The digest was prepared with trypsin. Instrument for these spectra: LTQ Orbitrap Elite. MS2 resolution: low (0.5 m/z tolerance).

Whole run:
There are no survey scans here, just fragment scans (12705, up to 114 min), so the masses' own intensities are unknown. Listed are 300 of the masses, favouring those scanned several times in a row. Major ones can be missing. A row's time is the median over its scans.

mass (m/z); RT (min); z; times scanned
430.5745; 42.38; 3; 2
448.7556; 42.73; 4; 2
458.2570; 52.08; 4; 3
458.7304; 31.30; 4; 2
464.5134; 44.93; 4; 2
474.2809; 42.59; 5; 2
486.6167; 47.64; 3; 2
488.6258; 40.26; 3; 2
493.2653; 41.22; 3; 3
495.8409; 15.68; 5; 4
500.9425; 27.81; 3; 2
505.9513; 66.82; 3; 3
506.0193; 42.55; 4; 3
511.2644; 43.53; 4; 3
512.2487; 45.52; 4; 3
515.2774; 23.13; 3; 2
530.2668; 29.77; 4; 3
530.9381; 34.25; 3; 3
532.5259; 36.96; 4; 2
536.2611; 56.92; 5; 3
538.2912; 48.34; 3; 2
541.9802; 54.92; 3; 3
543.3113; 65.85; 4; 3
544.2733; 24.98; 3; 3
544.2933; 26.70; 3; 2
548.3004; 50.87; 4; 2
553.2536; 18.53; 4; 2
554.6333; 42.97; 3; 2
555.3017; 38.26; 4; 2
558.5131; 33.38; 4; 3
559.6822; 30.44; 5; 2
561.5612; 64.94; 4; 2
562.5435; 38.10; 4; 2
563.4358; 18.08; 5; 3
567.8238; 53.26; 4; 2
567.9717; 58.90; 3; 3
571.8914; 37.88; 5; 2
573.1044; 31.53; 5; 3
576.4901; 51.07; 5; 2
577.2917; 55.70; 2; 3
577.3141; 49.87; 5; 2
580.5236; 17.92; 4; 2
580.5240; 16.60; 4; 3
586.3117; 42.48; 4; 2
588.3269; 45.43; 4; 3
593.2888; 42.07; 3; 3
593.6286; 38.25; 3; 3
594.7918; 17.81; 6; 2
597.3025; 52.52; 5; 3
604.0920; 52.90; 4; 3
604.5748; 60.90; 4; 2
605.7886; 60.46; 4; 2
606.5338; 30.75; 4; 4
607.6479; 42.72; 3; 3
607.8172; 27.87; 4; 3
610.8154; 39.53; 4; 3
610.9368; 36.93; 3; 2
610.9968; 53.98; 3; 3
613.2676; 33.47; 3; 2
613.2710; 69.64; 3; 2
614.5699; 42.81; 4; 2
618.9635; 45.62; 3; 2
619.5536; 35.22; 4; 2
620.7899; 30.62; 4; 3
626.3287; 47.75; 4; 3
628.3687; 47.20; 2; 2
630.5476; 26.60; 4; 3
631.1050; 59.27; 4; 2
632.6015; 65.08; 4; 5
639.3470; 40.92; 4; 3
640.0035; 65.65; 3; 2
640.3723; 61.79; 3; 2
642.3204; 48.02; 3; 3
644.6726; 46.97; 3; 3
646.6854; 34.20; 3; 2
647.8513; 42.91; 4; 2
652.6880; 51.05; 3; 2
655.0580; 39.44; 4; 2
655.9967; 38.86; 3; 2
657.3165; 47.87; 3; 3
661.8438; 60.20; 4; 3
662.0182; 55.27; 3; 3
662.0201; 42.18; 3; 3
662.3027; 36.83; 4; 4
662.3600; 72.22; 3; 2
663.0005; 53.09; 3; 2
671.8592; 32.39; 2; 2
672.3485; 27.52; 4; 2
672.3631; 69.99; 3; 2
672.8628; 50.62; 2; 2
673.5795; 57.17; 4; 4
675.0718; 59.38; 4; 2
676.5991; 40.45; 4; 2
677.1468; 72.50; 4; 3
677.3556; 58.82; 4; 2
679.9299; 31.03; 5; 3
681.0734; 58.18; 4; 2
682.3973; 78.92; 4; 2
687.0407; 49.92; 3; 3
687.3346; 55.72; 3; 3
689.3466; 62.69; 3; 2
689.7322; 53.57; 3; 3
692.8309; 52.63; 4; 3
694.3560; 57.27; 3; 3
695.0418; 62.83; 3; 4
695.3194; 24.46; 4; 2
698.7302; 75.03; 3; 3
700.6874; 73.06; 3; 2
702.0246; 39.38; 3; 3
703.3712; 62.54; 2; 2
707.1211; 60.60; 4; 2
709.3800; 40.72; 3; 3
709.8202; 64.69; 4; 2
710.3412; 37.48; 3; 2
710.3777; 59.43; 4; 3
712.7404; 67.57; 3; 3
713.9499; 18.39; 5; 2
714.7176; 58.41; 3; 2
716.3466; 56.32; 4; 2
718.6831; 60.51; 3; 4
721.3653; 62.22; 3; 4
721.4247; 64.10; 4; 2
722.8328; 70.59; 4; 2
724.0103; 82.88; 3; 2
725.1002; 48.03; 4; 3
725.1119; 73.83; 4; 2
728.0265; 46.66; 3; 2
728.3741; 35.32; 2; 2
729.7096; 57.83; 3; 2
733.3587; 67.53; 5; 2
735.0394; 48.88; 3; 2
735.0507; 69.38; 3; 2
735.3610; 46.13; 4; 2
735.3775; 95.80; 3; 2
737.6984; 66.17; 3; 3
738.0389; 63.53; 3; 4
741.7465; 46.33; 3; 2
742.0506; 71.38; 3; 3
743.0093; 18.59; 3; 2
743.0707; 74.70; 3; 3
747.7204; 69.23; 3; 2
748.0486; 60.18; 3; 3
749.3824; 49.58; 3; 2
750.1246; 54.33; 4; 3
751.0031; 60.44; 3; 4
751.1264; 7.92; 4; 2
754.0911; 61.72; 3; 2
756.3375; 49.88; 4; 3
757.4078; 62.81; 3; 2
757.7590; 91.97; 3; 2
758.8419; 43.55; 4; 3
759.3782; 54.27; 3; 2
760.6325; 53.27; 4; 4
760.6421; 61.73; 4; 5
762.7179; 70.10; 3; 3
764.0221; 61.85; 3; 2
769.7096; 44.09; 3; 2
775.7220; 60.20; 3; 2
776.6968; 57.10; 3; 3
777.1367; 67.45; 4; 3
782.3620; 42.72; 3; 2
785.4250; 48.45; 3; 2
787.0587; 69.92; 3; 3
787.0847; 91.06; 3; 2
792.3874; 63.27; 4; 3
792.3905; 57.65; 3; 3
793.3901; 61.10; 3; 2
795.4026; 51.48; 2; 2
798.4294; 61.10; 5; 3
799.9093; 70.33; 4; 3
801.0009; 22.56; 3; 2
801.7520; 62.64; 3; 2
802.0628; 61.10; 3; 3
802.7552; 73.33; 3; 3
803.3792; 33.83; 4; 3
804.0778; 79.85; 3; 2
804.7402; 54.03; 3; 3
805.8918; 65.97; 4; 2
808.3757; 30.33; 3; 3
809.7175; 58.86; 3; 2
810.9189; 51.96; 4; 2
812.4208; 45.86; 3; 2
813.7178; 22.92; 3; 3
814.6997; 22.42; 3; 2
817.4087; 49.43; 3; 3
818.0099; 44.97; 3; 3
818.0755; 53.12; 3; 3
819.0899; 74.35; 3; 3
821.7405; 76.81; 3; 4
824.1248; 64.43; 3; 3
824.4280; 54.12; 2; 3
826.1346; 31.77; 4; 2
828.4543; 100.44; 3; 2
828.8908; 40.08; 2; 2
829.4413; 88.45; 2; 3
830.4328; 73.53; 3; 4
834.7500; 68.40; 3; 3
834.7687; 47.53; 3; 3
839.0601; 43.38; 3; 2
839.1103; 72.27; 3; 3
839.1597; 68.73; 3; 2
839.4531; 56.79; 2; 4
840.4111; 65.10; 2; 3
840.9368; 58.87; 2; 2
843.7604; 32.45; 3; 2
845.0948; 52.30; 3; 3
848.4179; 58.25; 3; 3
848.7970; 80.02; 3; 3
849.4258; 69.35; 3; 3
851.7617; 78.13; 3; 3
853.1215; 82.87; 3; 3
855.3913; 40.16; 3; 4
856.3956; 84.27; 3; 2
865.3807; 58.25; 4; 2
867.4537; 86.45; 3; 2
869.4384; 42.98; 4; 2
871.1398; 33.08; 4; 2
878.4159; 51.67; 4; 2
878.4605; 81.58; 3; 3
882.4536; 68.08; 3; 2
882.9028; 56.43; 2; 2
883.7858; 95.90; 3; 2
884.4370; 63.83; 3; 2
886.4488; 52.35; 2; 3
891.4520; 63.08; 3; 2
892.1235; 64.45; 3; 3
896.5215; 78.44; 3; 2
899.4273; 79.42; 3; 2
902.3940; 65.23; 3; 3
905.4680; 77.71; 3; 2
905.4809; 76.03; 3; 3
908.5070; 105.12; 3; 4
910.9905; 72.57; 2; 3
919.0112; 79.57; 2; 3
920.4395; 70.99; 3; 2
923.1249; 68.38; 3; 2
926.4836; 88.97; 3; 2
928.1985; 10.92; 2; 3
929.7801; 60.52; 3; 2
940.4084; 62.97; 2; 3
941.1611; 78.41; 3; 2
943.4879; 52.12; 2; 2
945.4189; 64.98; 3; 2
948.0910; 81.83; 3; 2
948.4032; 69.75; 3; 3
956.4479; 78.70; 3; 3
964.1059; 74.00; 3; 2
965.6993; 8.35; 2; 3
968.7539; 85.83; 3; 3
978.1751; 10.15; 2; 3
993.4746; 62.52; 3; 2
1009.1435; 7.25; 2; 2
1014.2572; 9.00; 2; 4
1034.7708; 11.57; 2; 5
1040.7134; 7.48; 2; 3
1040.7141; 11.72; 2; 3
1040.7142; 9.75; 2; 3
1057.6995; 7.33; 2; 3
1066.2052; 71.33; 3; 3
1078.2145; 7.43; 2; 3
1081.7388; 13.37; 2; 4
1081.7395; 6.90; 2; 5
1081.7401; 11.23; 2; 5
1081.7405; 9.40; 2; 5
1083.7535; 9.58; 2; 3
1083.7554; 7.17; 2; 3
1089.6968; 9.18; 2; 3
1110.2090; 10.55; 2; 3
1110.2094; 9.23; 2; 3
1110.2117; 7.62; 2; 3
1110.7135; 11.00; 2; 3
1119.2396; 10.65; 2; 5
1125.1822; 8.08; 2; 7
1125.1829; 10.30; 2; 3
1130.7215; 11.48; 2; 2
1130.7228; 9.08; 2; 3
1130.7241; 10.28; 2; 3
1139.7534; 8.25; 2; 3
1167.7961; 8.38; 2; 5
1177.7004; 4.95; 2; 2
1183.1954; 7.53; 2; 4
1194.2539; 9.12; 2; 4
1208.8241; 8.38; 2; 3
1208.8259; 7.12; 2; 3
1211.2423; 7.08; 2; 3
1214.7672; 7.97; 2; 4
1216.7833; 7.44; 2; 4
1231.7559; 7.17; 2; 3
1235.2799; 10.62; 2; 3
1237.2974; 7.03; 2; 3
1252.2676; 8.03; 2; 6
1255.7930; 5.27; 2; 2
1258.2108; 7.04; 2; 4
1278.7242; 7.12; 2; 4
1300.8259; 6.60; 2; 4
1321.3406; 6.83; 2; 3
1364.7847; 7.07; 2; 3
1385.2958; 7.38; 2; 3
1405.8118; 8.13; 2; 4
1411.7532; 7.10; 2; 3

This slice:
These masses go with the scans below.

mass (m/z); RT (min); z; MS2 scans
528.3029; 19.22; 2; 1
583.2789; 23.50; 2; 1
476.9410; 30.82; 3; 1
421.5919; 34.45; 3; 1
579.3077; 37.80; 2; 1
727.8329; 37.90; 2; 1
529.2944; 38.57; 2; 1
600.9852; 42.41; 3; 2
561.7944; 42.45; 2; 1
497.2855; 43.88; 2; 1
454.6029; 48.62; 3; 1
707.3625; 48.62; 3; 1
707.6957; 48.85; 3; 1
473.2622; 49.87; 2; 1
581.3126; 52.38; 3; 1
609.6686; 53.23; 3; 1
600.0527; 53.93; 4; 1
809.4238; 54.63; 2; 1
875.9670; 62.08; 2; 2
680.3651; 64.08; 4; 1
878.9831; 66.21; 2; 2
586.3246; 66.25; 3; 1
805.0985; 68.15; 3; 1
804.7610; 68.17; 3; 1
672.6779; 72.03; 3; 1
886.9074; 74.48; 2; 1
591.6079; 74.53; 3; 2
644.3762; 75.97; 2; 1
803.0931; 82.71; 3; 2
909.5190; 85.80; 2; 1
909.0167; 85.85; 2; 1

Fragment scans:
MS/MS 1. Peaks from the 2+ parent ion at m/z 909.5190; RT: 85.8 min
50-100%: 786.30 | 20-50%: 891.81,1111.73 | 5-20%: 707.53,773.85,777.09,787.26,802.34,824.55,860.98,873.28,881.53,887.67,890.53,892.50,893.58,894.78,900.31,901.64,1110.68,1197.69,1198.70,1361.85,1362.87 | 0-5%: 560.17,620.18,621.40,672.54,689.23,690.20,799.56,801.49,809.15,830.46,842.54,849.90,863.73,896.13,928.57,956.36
Identified fragments: 672.54 = y6+; 801.49 = y7+ +E; 1110.68 = y10+ +PLV; 1197.69 = y11+ +S; 620.18 = b5+; 707.53 = b6+ +S; 786.30 = y14++ or b7-H2O+; 1198.70 = y11+ M+1
Peptide call: VFPIYSPLVEGVEIVR at M+1 (probable)

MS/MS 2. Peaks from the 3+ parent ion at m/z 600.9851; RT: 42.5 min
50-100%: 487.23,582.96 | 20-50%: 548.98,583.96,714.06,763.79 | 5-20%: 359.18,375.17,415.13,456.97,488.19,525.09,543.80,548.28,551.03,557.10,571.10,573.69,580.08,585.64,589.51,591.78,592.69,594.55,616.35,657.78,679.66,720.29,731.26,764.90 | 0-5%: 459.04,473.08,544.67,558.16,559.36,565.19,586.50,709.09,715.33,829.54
Identified fragments: 359.18 = y3+ +ALR; 487.23 = y4+ +Q; 616.35 = y5+ +E; 829.54 = y7+ +NV; 714.06 = y12++; 763.79 = y13++ +V; 375.17 = b3+ +M(ox)QV; 543.80 = b9++; 657.78 = b11++ or y11++
Peptide call: M(ox)QVLVRDNNVEQALR (secure)

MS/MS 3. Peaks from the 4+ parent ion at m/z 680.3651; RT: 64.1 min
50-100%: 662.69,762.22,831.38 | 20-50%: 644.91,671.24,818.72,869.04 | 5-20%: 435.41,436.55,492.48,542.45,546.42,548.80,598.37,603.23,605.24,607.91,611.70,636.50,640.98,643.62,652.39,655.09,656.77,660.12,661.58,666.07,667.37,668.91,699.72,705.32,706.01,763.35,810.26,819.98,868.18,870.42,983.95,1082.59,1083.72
Identified fragments: 605.24 = y10++; 640.98 = y11++ +A; 705.32 = y12++ +E; 762.22 = y13++ +L; 818.72 = y14++ +I; 868.18 = y15++ +V; 831.38 = y22+++; 869.04 = y23+++ +L; 598.37 = b5+; 492.48 = b9++; 1082.59 = b10+ +V; 655.09 = b12++ +IL; 652.39 = b6-NH3+; 1083.72 = b10+ M+1
Peptide call: ILGWKANEAVILEANPNYYGEKPK at M+1 (probable)

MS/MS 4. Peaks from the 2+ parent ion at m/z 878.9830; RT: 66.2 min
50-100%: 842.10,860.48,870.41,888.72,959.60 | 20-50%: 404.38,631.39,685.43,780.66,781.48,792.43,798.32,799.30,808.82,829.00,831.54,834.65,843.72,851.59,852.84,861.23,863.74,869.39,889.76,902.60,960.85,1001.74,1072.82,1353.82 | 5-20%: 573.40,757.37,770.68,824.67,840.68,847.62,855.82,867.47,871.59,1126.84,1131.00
Identified fragments: 404.38 = y4+; 631.39 = y6+ +NL; 831.54 = y8+ +SI; 888.72 = y9+ +G; 959.60 = y10+ +A; 1072.82 = y11+ +I; 685.43 = b7+; 798.32 = b8+ +I; 869.39 = b9+ +A; 1126.84 = b12+ +GSI; 1353.82 = b14+ +NL; 780.66 = b8-H2O+; 781.48 = b8-NH3+; 851.59 = b9-H2O+; 770.68 = a8+; 870.41 = prec-H2O++; 889.76 = y9+ M+1
Peptide call: VAIDTNAIAGSINLTGAR (probable)

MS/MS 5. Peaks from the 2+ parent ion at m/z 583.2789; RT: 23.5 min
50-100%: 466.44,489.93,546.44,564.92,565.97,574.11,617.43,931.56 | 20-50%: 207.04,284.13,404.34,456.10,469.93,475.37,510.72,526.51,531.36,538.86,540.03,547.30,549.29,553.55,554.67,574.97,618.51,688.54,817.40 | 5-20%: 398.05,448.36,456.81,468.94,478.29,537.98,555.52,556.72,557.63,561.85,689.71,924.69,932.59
Identified fragments: 404.34 = y4+; 475.37 = y5+ +A; 546.44 = y6+ +A; 617.43 = y7+ +A; 688.54 = y8+ +A; 817.40 = y9+ +E; 931.56 = y10+ +N; 466.44 = y10++; 540.03 = y11++ +F; 478.29 = b4+; 549.29 = b5+ +A; 531.36 = b5-H2O+; 574.11 = prec-H2O++; 618.51 = y7+ M+1; 689.71 = y8+ M+1; 932.59 = y10+ M+1
Peptide call: SFNEAAAAGAEK (secure)

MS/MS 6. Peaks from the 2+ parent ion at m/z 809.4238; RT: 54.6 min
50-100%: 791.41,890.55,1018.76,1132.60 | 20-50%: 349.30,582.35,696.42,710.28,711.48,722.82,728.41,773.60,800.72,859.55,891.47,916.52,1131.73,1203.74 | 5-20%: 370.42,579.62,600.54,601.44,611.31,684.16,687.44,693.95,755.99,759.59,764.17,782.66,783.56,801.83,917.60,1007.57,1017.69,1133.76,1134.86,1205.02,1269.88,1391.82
Identified fragments: 349.30 = y3+ +TTK; 611.31 = y5+ +YV; 859.55 = y7+ +TF; 916.52 = y8+ +G; 1017.69 = y9+ +T; 1132.60 = y10+ +D; 1203.74 = y11+ +A; 1391.82 = y13+ +ST; 696.42 = y13++; 759.59 = b8+; 1007.57 = b10+ +TF; 1269.88 = b12+ +YV; 800.72 = prec-H2O++; 917.60 = y8+ M+1; 1133.76 = y10+ M+1
Peptide call: LLSTADTGTFYVTTK (secure)

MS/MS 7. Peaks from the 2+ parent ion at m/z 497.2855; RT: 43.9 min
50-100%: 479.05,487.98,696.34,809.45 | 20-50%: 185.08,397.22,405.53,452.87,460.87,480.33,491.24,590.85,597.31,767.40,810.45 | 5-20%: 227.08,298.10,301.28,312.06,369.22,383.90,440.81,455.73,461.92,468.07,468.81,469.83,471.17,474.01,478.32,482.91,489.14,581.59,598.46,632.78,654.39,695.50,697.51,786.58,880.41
Identified fragments: 468.07 = y4+; 696.34 = y6+ +VE; 809.45 = y7+ +L; 880.41 = y8+ +A; 440.81 = y8++; 185.08 = b2+ +IA; 298.10 = b3+ +L; 369.22 = a4+; 397.22 = b4+ or y3+; 597.31 = y5+ or b6+; 487.98 = prec-H2O++; 697.51 = y6+ M+1; 810.45 = y7+ M+1
Peptide call: IALVEAYSK (secure)

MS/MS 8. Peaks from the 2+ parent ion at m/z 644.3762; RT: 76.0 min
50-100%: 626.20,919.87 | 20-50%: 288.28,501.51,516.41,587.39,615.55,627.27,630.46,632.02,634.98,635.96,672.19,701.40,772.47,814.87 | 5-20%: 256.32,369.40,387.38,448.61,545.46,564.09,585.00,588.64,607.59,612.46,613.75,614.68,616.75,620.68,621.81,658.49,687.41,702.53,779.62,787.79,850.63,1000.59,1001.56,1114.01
Identified fragments: 288.28 = y2+ +LR; 387.38 = y3+ +V; 501.51 = y4+ +N; 630.46 = y5+ +E; 701.40 = y6+ +A; 772.47 = y7+ +A; 256.32 = b3+ +ALA; 369.40 = b4+ +I; 516.41 = b5+ +F; 587.39 = b6+ +A; 658.49 = b7+ +A; 1000.59 = b10+ +ENV; 612.46 = y5-H2O+; 634.98 = prec-H2O++; 702.53 = y6+ M+1
Peptide call: ALAIFAAENVLR (secure)

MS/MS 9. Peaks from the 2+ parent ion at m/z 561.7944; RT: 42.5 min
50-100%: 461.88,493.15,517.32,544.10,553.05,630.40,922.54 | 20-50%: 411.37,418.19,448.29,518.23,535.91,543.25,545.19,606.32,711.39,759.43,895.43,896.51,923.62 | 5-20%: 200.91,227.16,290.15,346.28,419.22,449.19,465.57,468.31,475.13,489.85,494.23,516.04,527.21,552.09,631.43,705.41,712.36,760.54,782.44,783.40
Identified fragments: 290.15 = y2+ +DR; 418.19 = y3+ +Q; 517.32 = y4+ +V; 630.40 = y5+ +I; 759.43 = y6+ +E; 922.54 = y7+ +Y; 461.88 = y7++; 493.15 = b4+; 606.32 = b5+ +I; 705.41 = b6+ +V; 346.28 = b3-H2O+; 553.05 = prec-H2O++; 494.23 = b4+ M+1; 518.23 = y4+ M+1; 631.43 = y5+ M+1; 760.54 = y6+ M+1; 923.62 = y7+ M+1
Peptide call: ISYEIVQDR (secure)

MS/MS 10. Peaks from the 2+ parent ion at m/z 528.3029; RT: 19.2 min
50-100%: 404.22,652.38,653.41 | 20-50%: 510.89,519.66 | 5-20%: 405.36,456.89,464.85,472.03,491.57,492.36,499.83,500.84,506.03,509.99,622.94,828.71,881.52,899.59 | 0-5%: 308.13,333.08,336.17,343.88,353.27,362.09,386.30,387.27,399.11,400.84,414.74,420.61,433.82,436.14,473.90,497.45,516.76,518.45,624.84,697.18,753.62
Identified fragments: 404.22 = y4+; 828.71 = y8+; 899.59 = y9+ +A; 652.38 = b6+; 753.62 = b7+ +T; 386.30 = y4-H2O+; 519.66 = prec-H2O++; 405.36 = y4+ M+1
Peptide call: RAPVLDTGAR (secure)

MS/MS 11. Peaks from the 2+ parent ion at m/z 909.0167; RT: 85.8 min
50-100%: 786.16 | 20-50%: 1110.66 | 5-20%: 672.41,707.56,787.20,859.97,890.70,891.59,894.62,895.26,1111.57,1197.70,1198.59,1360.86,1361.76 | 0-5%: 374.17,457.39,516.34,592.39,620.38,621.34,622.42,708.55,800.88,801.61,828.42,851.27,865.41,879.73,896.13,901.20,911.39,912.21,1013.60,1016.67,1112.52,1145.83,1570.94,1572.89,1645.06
Identified fragments: 516.34 = y4+; 672.41 = y6+ +GV; 801.61 = y7+ +E; 1013.60 = y9+ +LV; 1110.66 = y10+ +P; 1197.70 = y11+ +S; 1360.86 = y12+ +Y; 1570.94 = y14+ +PI; 786.16 = y14++; 457.39 = b4+; 620.38 = b5+ +Y; 707.56 = b6+ +S; 1016.67 = b9+ +PLV; 1145.83 = b10+ +E; 592.39 = a5+; 708.55 = b6+ M+1; 1111.57 = y10+ M+1; 1198.59 = y11+ M+1; 1361.76 = y12+ M+1
Peptide call: VFPIYSPLVEGVEIVR (secure)

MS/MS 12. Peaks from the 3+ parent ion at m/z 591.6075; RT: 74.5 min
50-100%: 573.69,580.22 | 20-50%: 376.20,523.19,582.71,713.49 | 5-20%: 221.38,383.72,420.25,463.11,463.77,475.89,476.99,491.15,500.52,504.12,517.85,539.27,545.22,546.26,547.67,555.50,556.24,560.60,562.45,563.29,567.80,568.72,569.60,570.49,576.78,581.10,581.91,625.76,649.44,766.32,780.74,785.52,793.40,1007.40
Identified fragments: 376.20 = y3+ +SNR; 523.19 = y4+ +F; 580.22 = y5+ +G; 766.32 = y6+ +W; 383.72 = y6++; 780.74 = y12++; 649.44 = b5+; 1007.40 = b8+ +DNE; 504.12 = b8++; 625.76 = b10++ +WG; 581.10 = y5+ M+1
Peptide call: VLSWYDNEWGFSNR (probable)

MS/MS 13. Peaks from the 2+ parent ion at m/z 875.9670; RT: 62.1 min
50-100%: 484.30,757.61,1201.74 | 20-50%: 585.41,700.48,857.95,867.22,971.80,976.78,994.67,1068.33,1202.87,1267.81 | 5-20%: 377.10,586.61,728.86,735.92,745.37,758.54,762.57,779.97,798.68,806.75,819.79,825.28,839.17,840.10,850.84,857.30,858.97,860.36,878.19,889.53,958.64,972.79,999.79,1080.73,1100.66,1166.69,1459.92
Identified fragments: 484.30 = y4+; 585.41 = y5+ +T; 700.48 = y6+ +D; 757.61 = y7+ +G; 971.80 = y9+ +TI; 1100.66 = y10+ +E; 1201.74 = y11+ +T; 745.37 = y14++ +SSI; 994.67 = b9+; 1166.69 = b11+ +GD; 1267.81 = b12+ +T; 762.57 = b7-H2O+; 1459.92 = b14-H2O+; 867.22 = prec-H2O++; 758.54 = y7+ M+1; 972.79 = y9+ M+1; 1202.87 = y11+ M+1
Peptide call: VYSSITETIGDTPIVR (secure)

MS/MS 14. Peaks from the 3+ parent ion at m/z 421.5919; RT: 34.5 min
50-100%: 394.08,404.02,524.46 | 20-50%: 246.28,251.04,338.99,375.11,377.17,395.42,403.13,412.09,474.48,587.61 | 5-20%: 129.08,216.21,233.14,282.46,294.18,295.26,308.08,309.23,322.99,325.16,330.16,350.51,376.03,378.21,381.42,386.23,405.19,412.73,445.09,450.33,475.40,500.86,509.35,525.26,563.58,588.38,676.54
Identified fragments: 246.28 = y2+ +AR; 375.11 = y3+ +E; 474.48 = y4+ +V; 587.61 = y5+ +I; 294.18 = y5++; 524.46 = y9++; 216.21 = b2+ +SK; 450.33 = b4+ +PH; 563.58 = b5+ +L; 282.46 = b5++; 676.54 = b6+ +L; 338.99 = b6++; 395.42 = b7++ +I; 445.09 = b8++ +V; 509.35 = b9++ +E; 475.40 = y4+ M+1
Peptide call: SKPHLLIVEAR (secure)

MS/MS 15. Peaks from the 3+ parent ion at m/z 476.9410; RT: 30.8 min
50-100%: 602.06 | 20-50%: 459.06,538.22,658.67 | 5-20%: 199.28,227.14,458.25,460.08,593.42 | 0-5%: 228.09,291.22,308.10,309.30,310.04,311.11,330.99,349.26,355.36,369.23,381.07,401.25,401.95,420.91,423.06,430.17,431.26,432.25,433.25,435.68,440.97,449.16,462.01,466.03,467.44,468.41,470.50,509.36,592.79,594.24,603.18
Identified fragments: 538.22 = y10++; 602.06 = y11++ +Q; 658.67 = y12++ +L; 227.14 = b2+ +IL; 199.28 = a2+
Peptide call: ILQGVVVSDKNEK (favoured)

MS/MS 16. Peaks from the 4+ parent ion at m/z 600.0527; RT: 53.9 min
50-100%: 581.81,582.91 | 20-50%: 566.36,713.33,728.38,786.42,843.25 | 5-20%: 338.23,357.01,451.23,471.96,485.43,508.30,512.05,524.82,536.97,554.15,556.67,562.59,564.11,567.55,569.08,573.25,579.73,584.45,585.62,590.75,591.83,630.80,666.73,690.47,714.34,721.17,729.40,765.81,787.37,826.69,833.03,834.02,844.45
Identified fragments: 338.23 = y2+ +YR; 451.23 = y3+ +I; 566.36 = y4+ +D; 713.33 = y5+ +F; 786.42 = b14++; 843.25 = b15++ +L; 834.02 = y13++ or b15-H2O++; 567.55 = y4+ M+1; 714.34 = y5+ M+1
Peptide call: N(deam)TLSADKNQNRQEALFDIYR (outside chance); or NTLSADKNQN(deam)RQEALFDIYR (outside chance); or NTLSADKN(deam)QNRQEALFDIYR (outside chance); or NTLSADKNQNRQ(deam)EALFDIYR (outside chance)
The fragments leave the site open.

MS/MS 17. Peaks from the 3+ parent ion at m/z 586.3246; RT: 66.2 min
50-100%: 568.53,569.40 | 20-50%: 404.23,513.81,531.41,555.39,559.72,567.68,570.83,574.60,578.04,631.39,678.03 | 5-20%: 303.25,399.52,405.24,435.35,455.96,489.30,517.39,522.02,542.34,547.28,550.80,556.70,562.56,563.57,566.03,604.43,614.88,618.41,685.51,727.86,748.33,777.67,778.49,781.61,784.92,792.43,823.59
The same neutral mass as scan 4, at another charge and at about the same time. Shared peaks include that scan's b7+, y4+ and y6+.
Identified fragments: 303.25 = y3+ +GAR; 404.23 = y4+ +T; 517.39 = y5+ +L; 631.39 = y6+ +N; 685.51 = b7+; 435.35 = b9++ +IA
Peptide call: VAIDTNAIAGSINLTGAR (probable)

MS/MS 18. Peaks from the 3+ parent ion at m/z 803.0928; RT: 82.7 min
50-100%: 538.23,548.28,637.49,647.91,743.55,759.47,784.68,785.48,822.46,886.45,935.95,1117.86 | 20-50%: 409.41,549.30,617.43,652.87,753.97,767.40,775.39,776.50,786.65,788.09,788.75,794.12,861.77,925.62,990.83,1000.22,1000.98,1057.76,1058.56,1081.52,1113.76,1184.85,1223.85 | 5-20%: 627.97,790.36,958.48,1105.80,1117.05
Identified fragments: 409.41 = y3+ +YAR; 538.23 = y4+ +E; 637.49 = y5+ +V; 822.46 = y7+ +NA; 1113.76 = y9+ +YQ; 1184.85 = y10+ +A; 1223.85 = b13+; 647.91 = b14++ +A; 886.45 = b18++; 935.95 = b19++ +V; 1000.22 = b20++ +E; 1081.52 = b21++ +Y; 1117.05 = b22++ +A; 784.68 = b16-H2O++
Peptide call: LGVGLQGLSVGEIAYQNAVEYAR (probable)

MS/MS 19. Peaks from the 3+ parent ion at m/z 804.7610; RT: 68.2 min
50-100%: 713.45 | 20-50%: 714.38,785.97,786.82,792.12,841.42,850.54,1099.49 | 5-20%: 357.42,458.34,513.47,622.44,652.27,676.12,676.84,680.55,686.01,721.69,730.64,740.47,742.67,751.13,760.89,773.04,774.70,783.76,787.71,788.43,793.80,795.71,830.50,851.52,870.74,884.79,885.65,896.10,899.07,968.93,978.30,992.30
Identified fragments: 713.45 = y7+; 357.42 = y7++; 841.42 = y8+ +Q; 513.47 = y10++ +LA; 742.67 = y14++; 792.12 = y15++ +V; 978.30 = y17++ +WW; 1099.49 = y19++ +DQ; 458.34 = b4+; 830.50 = b6+ +WW; 751.13 = b12++; 786.82 = b13++ +A; 850.54 = b14++ +Q; 899.07 = b15++ +P; 714.38 = y7+ M+1
Peptide call: LTDQWWVDNKTLAQPAIASVR (secure)

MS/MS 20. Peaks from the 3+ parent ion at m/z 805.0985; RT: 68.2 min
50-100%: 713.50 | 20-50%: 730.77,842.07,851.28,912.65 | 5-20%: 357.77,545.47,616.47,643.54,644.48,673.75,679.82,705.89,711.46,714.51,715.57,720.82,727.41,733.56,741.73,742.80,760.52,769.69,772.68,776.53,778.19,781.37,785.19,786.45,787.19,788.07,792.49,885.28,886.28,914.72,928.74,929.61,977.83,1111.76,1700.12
Identified fragments: 545.47 = y5+; 616.47 = y6+ +A; 713.50 = y7+ +P; 912.65 = y9+ +AQ; 742.80 = y14++; 885.28 = y16++ +WV; 929.61 = b7+; 786.45 = b13++; 714.51 = y7+ M+1
Peptide call: LTDQWWVDNKTLAQPAIASVR at M+1 (probable)

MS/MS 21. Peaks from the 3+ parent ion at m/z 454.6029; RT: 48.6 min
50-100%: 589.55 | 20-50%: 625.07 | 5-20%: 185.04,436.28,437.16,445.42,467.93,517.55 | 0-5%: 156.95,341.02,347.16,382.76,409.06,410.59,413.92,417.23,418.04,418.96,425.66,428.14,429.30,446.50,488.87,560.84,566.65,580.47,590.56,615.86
Identified fragments: 467.93 = y8++; 517.55 = y9++ +V; 589.55 = y11++ +GS; 625.07 = y12++ +A; 185.04 = b2+ +LA; 580.47 = y11-H2O++
Peptide call: LAGSVTAAQFLKR (secure)

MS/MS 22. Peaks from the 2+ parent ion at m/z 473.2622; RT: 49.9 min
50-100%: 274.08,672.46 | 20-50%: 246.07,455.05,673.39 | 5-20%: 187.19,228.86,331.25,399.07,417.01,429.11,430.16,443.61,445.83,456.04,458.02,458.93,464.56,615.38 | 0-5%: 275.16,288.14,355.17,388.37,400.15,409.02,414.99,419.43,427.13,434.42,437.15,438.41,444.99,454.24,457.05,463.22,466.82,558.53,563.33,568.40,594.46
Identified fragments: 672.46 = y8+; 274.08 = b2+ +SW; 427.13 = b5-H2O+; 246.07 = a2+; 464.56 = prec-H2O++; 673.39 = y8+ M+1
Peptide call: SWGGGLGLAK (secure)

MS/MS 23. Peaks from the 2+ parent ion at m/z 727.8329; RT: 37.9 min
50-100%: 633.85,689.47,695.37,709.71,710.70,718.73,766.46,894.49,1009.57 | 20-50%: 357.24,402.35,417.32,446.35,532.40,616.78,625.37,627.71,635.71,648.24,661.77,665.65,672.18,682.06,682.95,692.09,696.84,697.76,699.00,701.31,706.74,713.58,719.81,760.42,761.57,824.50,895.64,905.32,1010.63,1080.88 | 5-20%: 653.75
Identified fragments: 417.32 = y4+; 532.40 = y5+ +D; 695.37 = y6+ +Y; 766.46 = y7+ +A; 894.49 = y9+ +GA; 1009.57 = y10+ +D; 633.85 = y12++ +WA; 446.35 = b4+; 689.47 = b7+ +DGA; 760.42 = b8+ +A; 357.24 = b3-H2O+; 718.73 = prec-H2O++; 895.64 = y9+ M+1; 1010.63 = y10+ M+1
Peptide call: STWADGAAYDAQAK (secure)

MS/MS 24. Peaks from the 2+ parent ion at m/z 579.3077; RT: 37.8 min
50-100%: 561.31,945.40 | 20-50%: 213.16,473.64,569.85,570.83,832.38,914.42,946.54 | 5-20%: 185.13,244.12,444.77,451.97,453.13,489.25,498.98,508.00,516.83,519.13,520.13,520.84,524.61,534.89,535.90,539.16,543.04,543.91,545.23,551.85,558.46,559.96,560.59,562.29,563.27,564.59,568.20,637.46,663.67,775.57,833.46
Identified fragments: 244.12 = y2+ +PK; 545.23 = y5+ +VSD; 832.38 = y8+ +GDD; 945.40 = y9+ +L; 473.64 = y9++; 213.16 = b2+ +IV; 914.42 = b9+; 185.13 = a2+; 833.46 = y8+ M+1; 946.54 = y9+ M+1
Peptide call: IVLGDDVSDPK (secure)

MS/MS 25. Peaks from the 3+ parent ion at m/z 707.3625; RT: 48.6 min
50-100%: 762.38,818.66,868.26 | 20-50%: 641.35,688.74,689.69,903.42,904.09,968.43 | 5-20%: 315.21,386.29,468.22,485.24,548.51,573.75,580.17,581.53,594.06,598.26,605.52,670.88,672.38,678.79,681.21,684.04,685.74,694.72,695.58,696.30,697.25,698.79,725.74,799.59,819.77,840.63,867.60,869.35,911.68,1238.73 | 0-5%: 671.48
Identified fragments: 548.51 = y9++; 605.52 = y10++ +N; 762.38 = y13++ +LEA; 818.66 = y14++ +I; 868.26 = y15++ +V; 903.42 = y16++ +A; 968.43 = y17++ +E; 684.04 = y18+++ +N; 315.21 = b3+ +ANE; 386.29 = b4+ +A; 485.24 = b5+ +V; 598.26 = b6+ +I; 840.63 = b8+ +LE; 911.68 = b9+ +A; 696.30 = y12-H2O++; 468.22 = b5-NH3+
Peptide call: ANEAVILEANPNYYGEKPK (probable)

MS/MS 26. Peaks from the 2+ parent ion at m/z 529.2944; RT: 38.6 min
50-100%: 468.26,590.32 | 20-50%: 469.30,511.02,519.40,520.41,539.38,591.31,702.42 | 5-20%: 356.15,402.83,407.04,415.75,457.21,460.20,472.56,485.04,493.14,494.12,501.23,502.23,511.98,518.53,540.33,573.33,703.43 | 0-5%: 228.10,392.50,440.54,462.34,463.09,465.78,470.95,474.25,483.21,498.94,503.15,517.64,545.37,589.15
Identified fragments: 468.26 = y4+; 539.38 = y5+ +A; 702.42 = y6+ +Y; 415.75 = y7++ +Q; 228.10 = b3+ +GGL; 356.15 = b4+ +Q; 519.40 = b5+ +Y; 590.32 = b6+ +A; 501.23 = b5-H2O+; 502.23 = b5-NH3+; 573.33 = b6-NH3+; 469.30 = y4+ M+1; 503.15 = b5-NH3+ M+1; 540.33 = y5+ M+1; 591.31 = b6+ M+1; 703.43 = y6+ M+1
Peptide call: GGLQYAPPVR (secure)

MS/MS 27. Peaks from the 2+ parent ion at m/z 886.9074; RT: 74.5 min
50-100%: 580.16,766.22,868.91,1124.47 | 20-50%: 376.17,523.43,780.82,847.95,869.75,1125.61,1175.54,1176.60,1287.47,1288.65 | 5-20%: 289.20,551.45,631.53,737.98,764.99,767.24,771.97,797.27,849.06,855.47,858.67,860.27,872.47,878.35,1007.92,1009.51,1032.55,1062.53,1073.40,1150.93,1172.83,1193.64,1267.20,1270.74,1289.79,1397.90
Same neutral mass as scan 12, at another charge and at about the same time. The peaks in common include scan 12's y3+, y4+, y5+, y6+ and y12++.
Identified fragments: 289.20 = y2+ +NR; 376.17 = y3+ +S; 523.43 = y4+ +F; 580.16 = y5+ +G; 766.22 = y6+ +W; 1009.51 = y8+ +NE; 1124.47 = y9+ +D; 1287.47 = y10+ +Y; 780.82 = y12++ +SW; 1193.64 = b9+; 771.97 = y12-H2O++; 860.27 = b7-H2O+; 1175.54 = b9-H2O+; 767.24 = y6+ M+1; 1125.61 = y9+ M+1
Peptide call: VLSWYDNEWGFSNR (secure)

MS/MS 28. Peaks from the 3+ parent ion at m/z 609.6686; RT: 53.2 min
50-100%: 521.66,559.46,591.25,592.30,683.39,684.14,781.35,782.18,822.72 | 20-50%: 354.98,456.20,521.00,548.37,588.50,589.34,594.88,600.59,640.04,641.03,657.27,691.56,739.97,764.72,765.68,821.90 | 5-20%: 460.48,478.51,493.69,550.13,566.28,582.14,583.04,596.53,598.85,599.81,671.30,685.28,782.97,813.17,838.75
Identified fragments: 460.48 = y4+; 691.56 = y12++; 764.72 = y13++ +F; 821.90 = y14++ +N; 548.37 = y14+++; 559.46 = b10++
Peptide call: AINFTEDRAVLHTALR (probable)

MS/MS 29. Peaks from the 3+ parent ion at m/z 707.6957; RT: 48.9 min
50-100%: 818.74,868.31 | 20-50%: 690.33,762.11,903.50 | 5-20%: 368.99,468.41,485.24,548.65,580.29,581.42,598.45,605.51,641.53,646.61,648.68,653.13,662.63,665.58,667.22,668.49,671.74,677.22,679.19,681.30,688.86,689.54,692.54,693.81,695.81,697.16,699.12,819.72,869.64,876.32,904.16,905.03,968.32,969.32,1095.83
Identified fragments: 548.65 = y9++; 605.51 = y10++ +N; 762.11 = y13++ +LEA; 818.74 = y14++ +I; 868.31 = y15++ +V; 903.50 = y16++ +A; 968.32 = y17++ +E; 485.24 = b5+; 598.45 = b6+ +I; 580.29 = b6-H2O+
Peptide call: ANEAVILEANPNYYGEKPK at M+1 (probable)

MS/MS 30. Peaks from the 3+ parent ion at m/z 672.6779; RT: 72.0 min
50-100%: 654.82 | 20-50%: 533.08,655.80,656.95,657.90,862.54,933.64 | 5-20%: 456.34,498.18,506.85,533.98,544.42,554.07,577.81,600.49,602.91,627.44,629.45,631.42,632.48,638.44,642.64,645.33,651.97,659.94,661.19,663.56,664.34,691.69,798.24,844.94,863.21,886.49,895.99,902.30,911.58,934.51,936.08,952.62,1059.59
Identified fragments: 632.48 = y6+; 862.54 = y8+ +DD; 933.64 = y9+ +A; 645.33 = y13++; 911.58 = b9+; 506.85 = b10++ +T; 934.51 = y9+ M+1
Peptide call: LLNESGLAITAADDLDDAAK (probable)

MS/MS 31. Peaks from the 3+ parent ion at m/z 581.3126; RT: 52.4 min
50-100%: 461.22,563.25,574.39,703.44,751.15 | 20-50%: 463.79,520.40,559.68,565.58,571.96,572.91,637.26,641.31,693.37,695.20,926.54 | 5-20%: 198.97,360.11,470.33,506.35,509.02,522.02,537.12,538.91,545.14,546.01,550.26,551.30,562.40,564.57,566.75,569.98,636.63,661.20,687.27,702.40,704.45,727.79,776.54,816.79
Identified fragments: 360.11 = y3+ +NAR; 461.22 = y4+ +T; 574.39 = y5+ +I; 703.44 = y6+ +E; 637.26 = y11++; 693.37 = y12++ +L; 751.15 = y13++ +D; 538.91 = y14+++ +I; 470.33 = b5+; 926.54 = b9+; 463.79 = b9++; 520.40 = b10++ +I; 641.31 = b12++ +EI; 704.45 = y6+ M+1
Peptide call: AGIDLDRANIEITNAR (secure)

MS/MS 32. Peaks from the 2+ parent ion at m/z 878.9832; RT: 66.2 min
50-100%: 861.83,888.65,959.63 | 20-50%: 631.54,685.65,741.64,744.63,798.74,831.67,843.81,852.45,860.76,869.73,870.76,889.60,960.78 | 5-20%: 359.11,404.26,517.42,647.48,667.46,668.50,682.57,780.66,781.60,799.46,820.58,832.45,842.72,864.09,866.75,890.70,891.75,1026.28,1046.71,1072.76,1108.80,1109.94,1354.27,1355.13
Same neutral mass as scan 17, at another charge and at about the same time. Shared peaks include that scan's b7+, y4+, y5+ and y6+.
Identified fragments: 404.26 = y4+; 517.42 = y5+ +L; 631.54 = y6+ +N; 744.63 = y7+ +I; 831.67 = y8+ +S; 888.65 = y9+ +G; 959.63 = y10+ +A; 1072.76 = y11+ +I; 685.65 = b7+; 798.74 = b8+ +I; 869.73 = b9+ +A; 667.46 = b7-H2O+; 668.50 = b7-NH3+; 780.66 = b8-H2O+; 781.60 = b8-NH3+; 1108.80 = b12-H2O+; 870.76 = b9+ M+1; 889.60 = y9+ M+1; 960.78 = y10+ M+1
Peptide call: VAIDTNAIAGSINLTGAR (probable)

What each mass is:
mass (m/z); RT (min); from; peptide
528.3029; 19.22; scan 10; RAPVLDTGAR
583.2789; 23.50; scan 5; SFNEAAAAGAEK
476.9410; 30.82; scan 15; ILQGVVVSDKNEK (uncertain)
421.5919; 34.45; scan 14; SKPHLLIVEAR
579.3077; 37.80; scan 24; IVLGDDVSDPK
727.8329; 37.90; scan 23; STWADGAAYDAQAK
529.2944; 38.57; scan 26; GGLQYAPPVR
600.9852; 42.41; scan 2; M(ox)QVLVRDNNVEQALR
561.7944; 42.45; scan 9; ISYEIVQDR
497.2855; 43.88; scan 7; IALVEAYSK
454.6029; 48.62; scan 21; LAGSVTAAQFLKR
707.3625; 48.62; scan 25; ANEAVILEANPNYYGEKPK
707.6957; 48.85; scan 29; ANEAVILEANPNYYGEKPK at M+1
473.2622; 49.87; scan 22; SWGGGLGLAK
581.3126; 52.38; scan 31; AGIDLDRANIEITNAR
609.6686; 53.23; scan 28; AINFTEDRAVLHTALR
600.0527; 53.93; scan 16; N(deam)TLSADKNQNRQEALFDIYR (only a guess)
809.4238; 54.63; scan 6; LLSTADTGTFYVTTK
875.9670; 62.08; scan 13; VYSSITETIGDTPIVR
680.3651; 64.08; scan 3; ILGWKANEAVILEANPNYYGEKPK at M+1
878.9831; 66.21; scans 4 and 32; VAIDTNAIAGSINLTGAR
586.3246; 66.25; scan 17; VAIDTNAIAGSINLTGAR
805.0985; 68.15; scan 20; LTDQWWVDNKTLAQPAIASVR at M+1
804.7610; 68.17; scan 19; LTDQWWVDNKTLAQPAIASVR
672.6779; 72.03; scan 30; LLNESGLAITAADDLDDAAK
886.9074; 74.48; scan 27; VLSWYDNEWGFSNR
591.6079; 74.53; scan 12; VLSWYDNEWGFSNR
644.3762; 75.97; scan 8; ALAIFAAENVLR
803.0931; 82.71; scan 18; LGVGLQGLSVGEIAYQNAVEYAR
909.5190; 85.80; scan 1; VFPIYSPLVEGVEIVR at M+1
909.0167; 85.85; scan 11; VFPIYSPLVEGVEIVR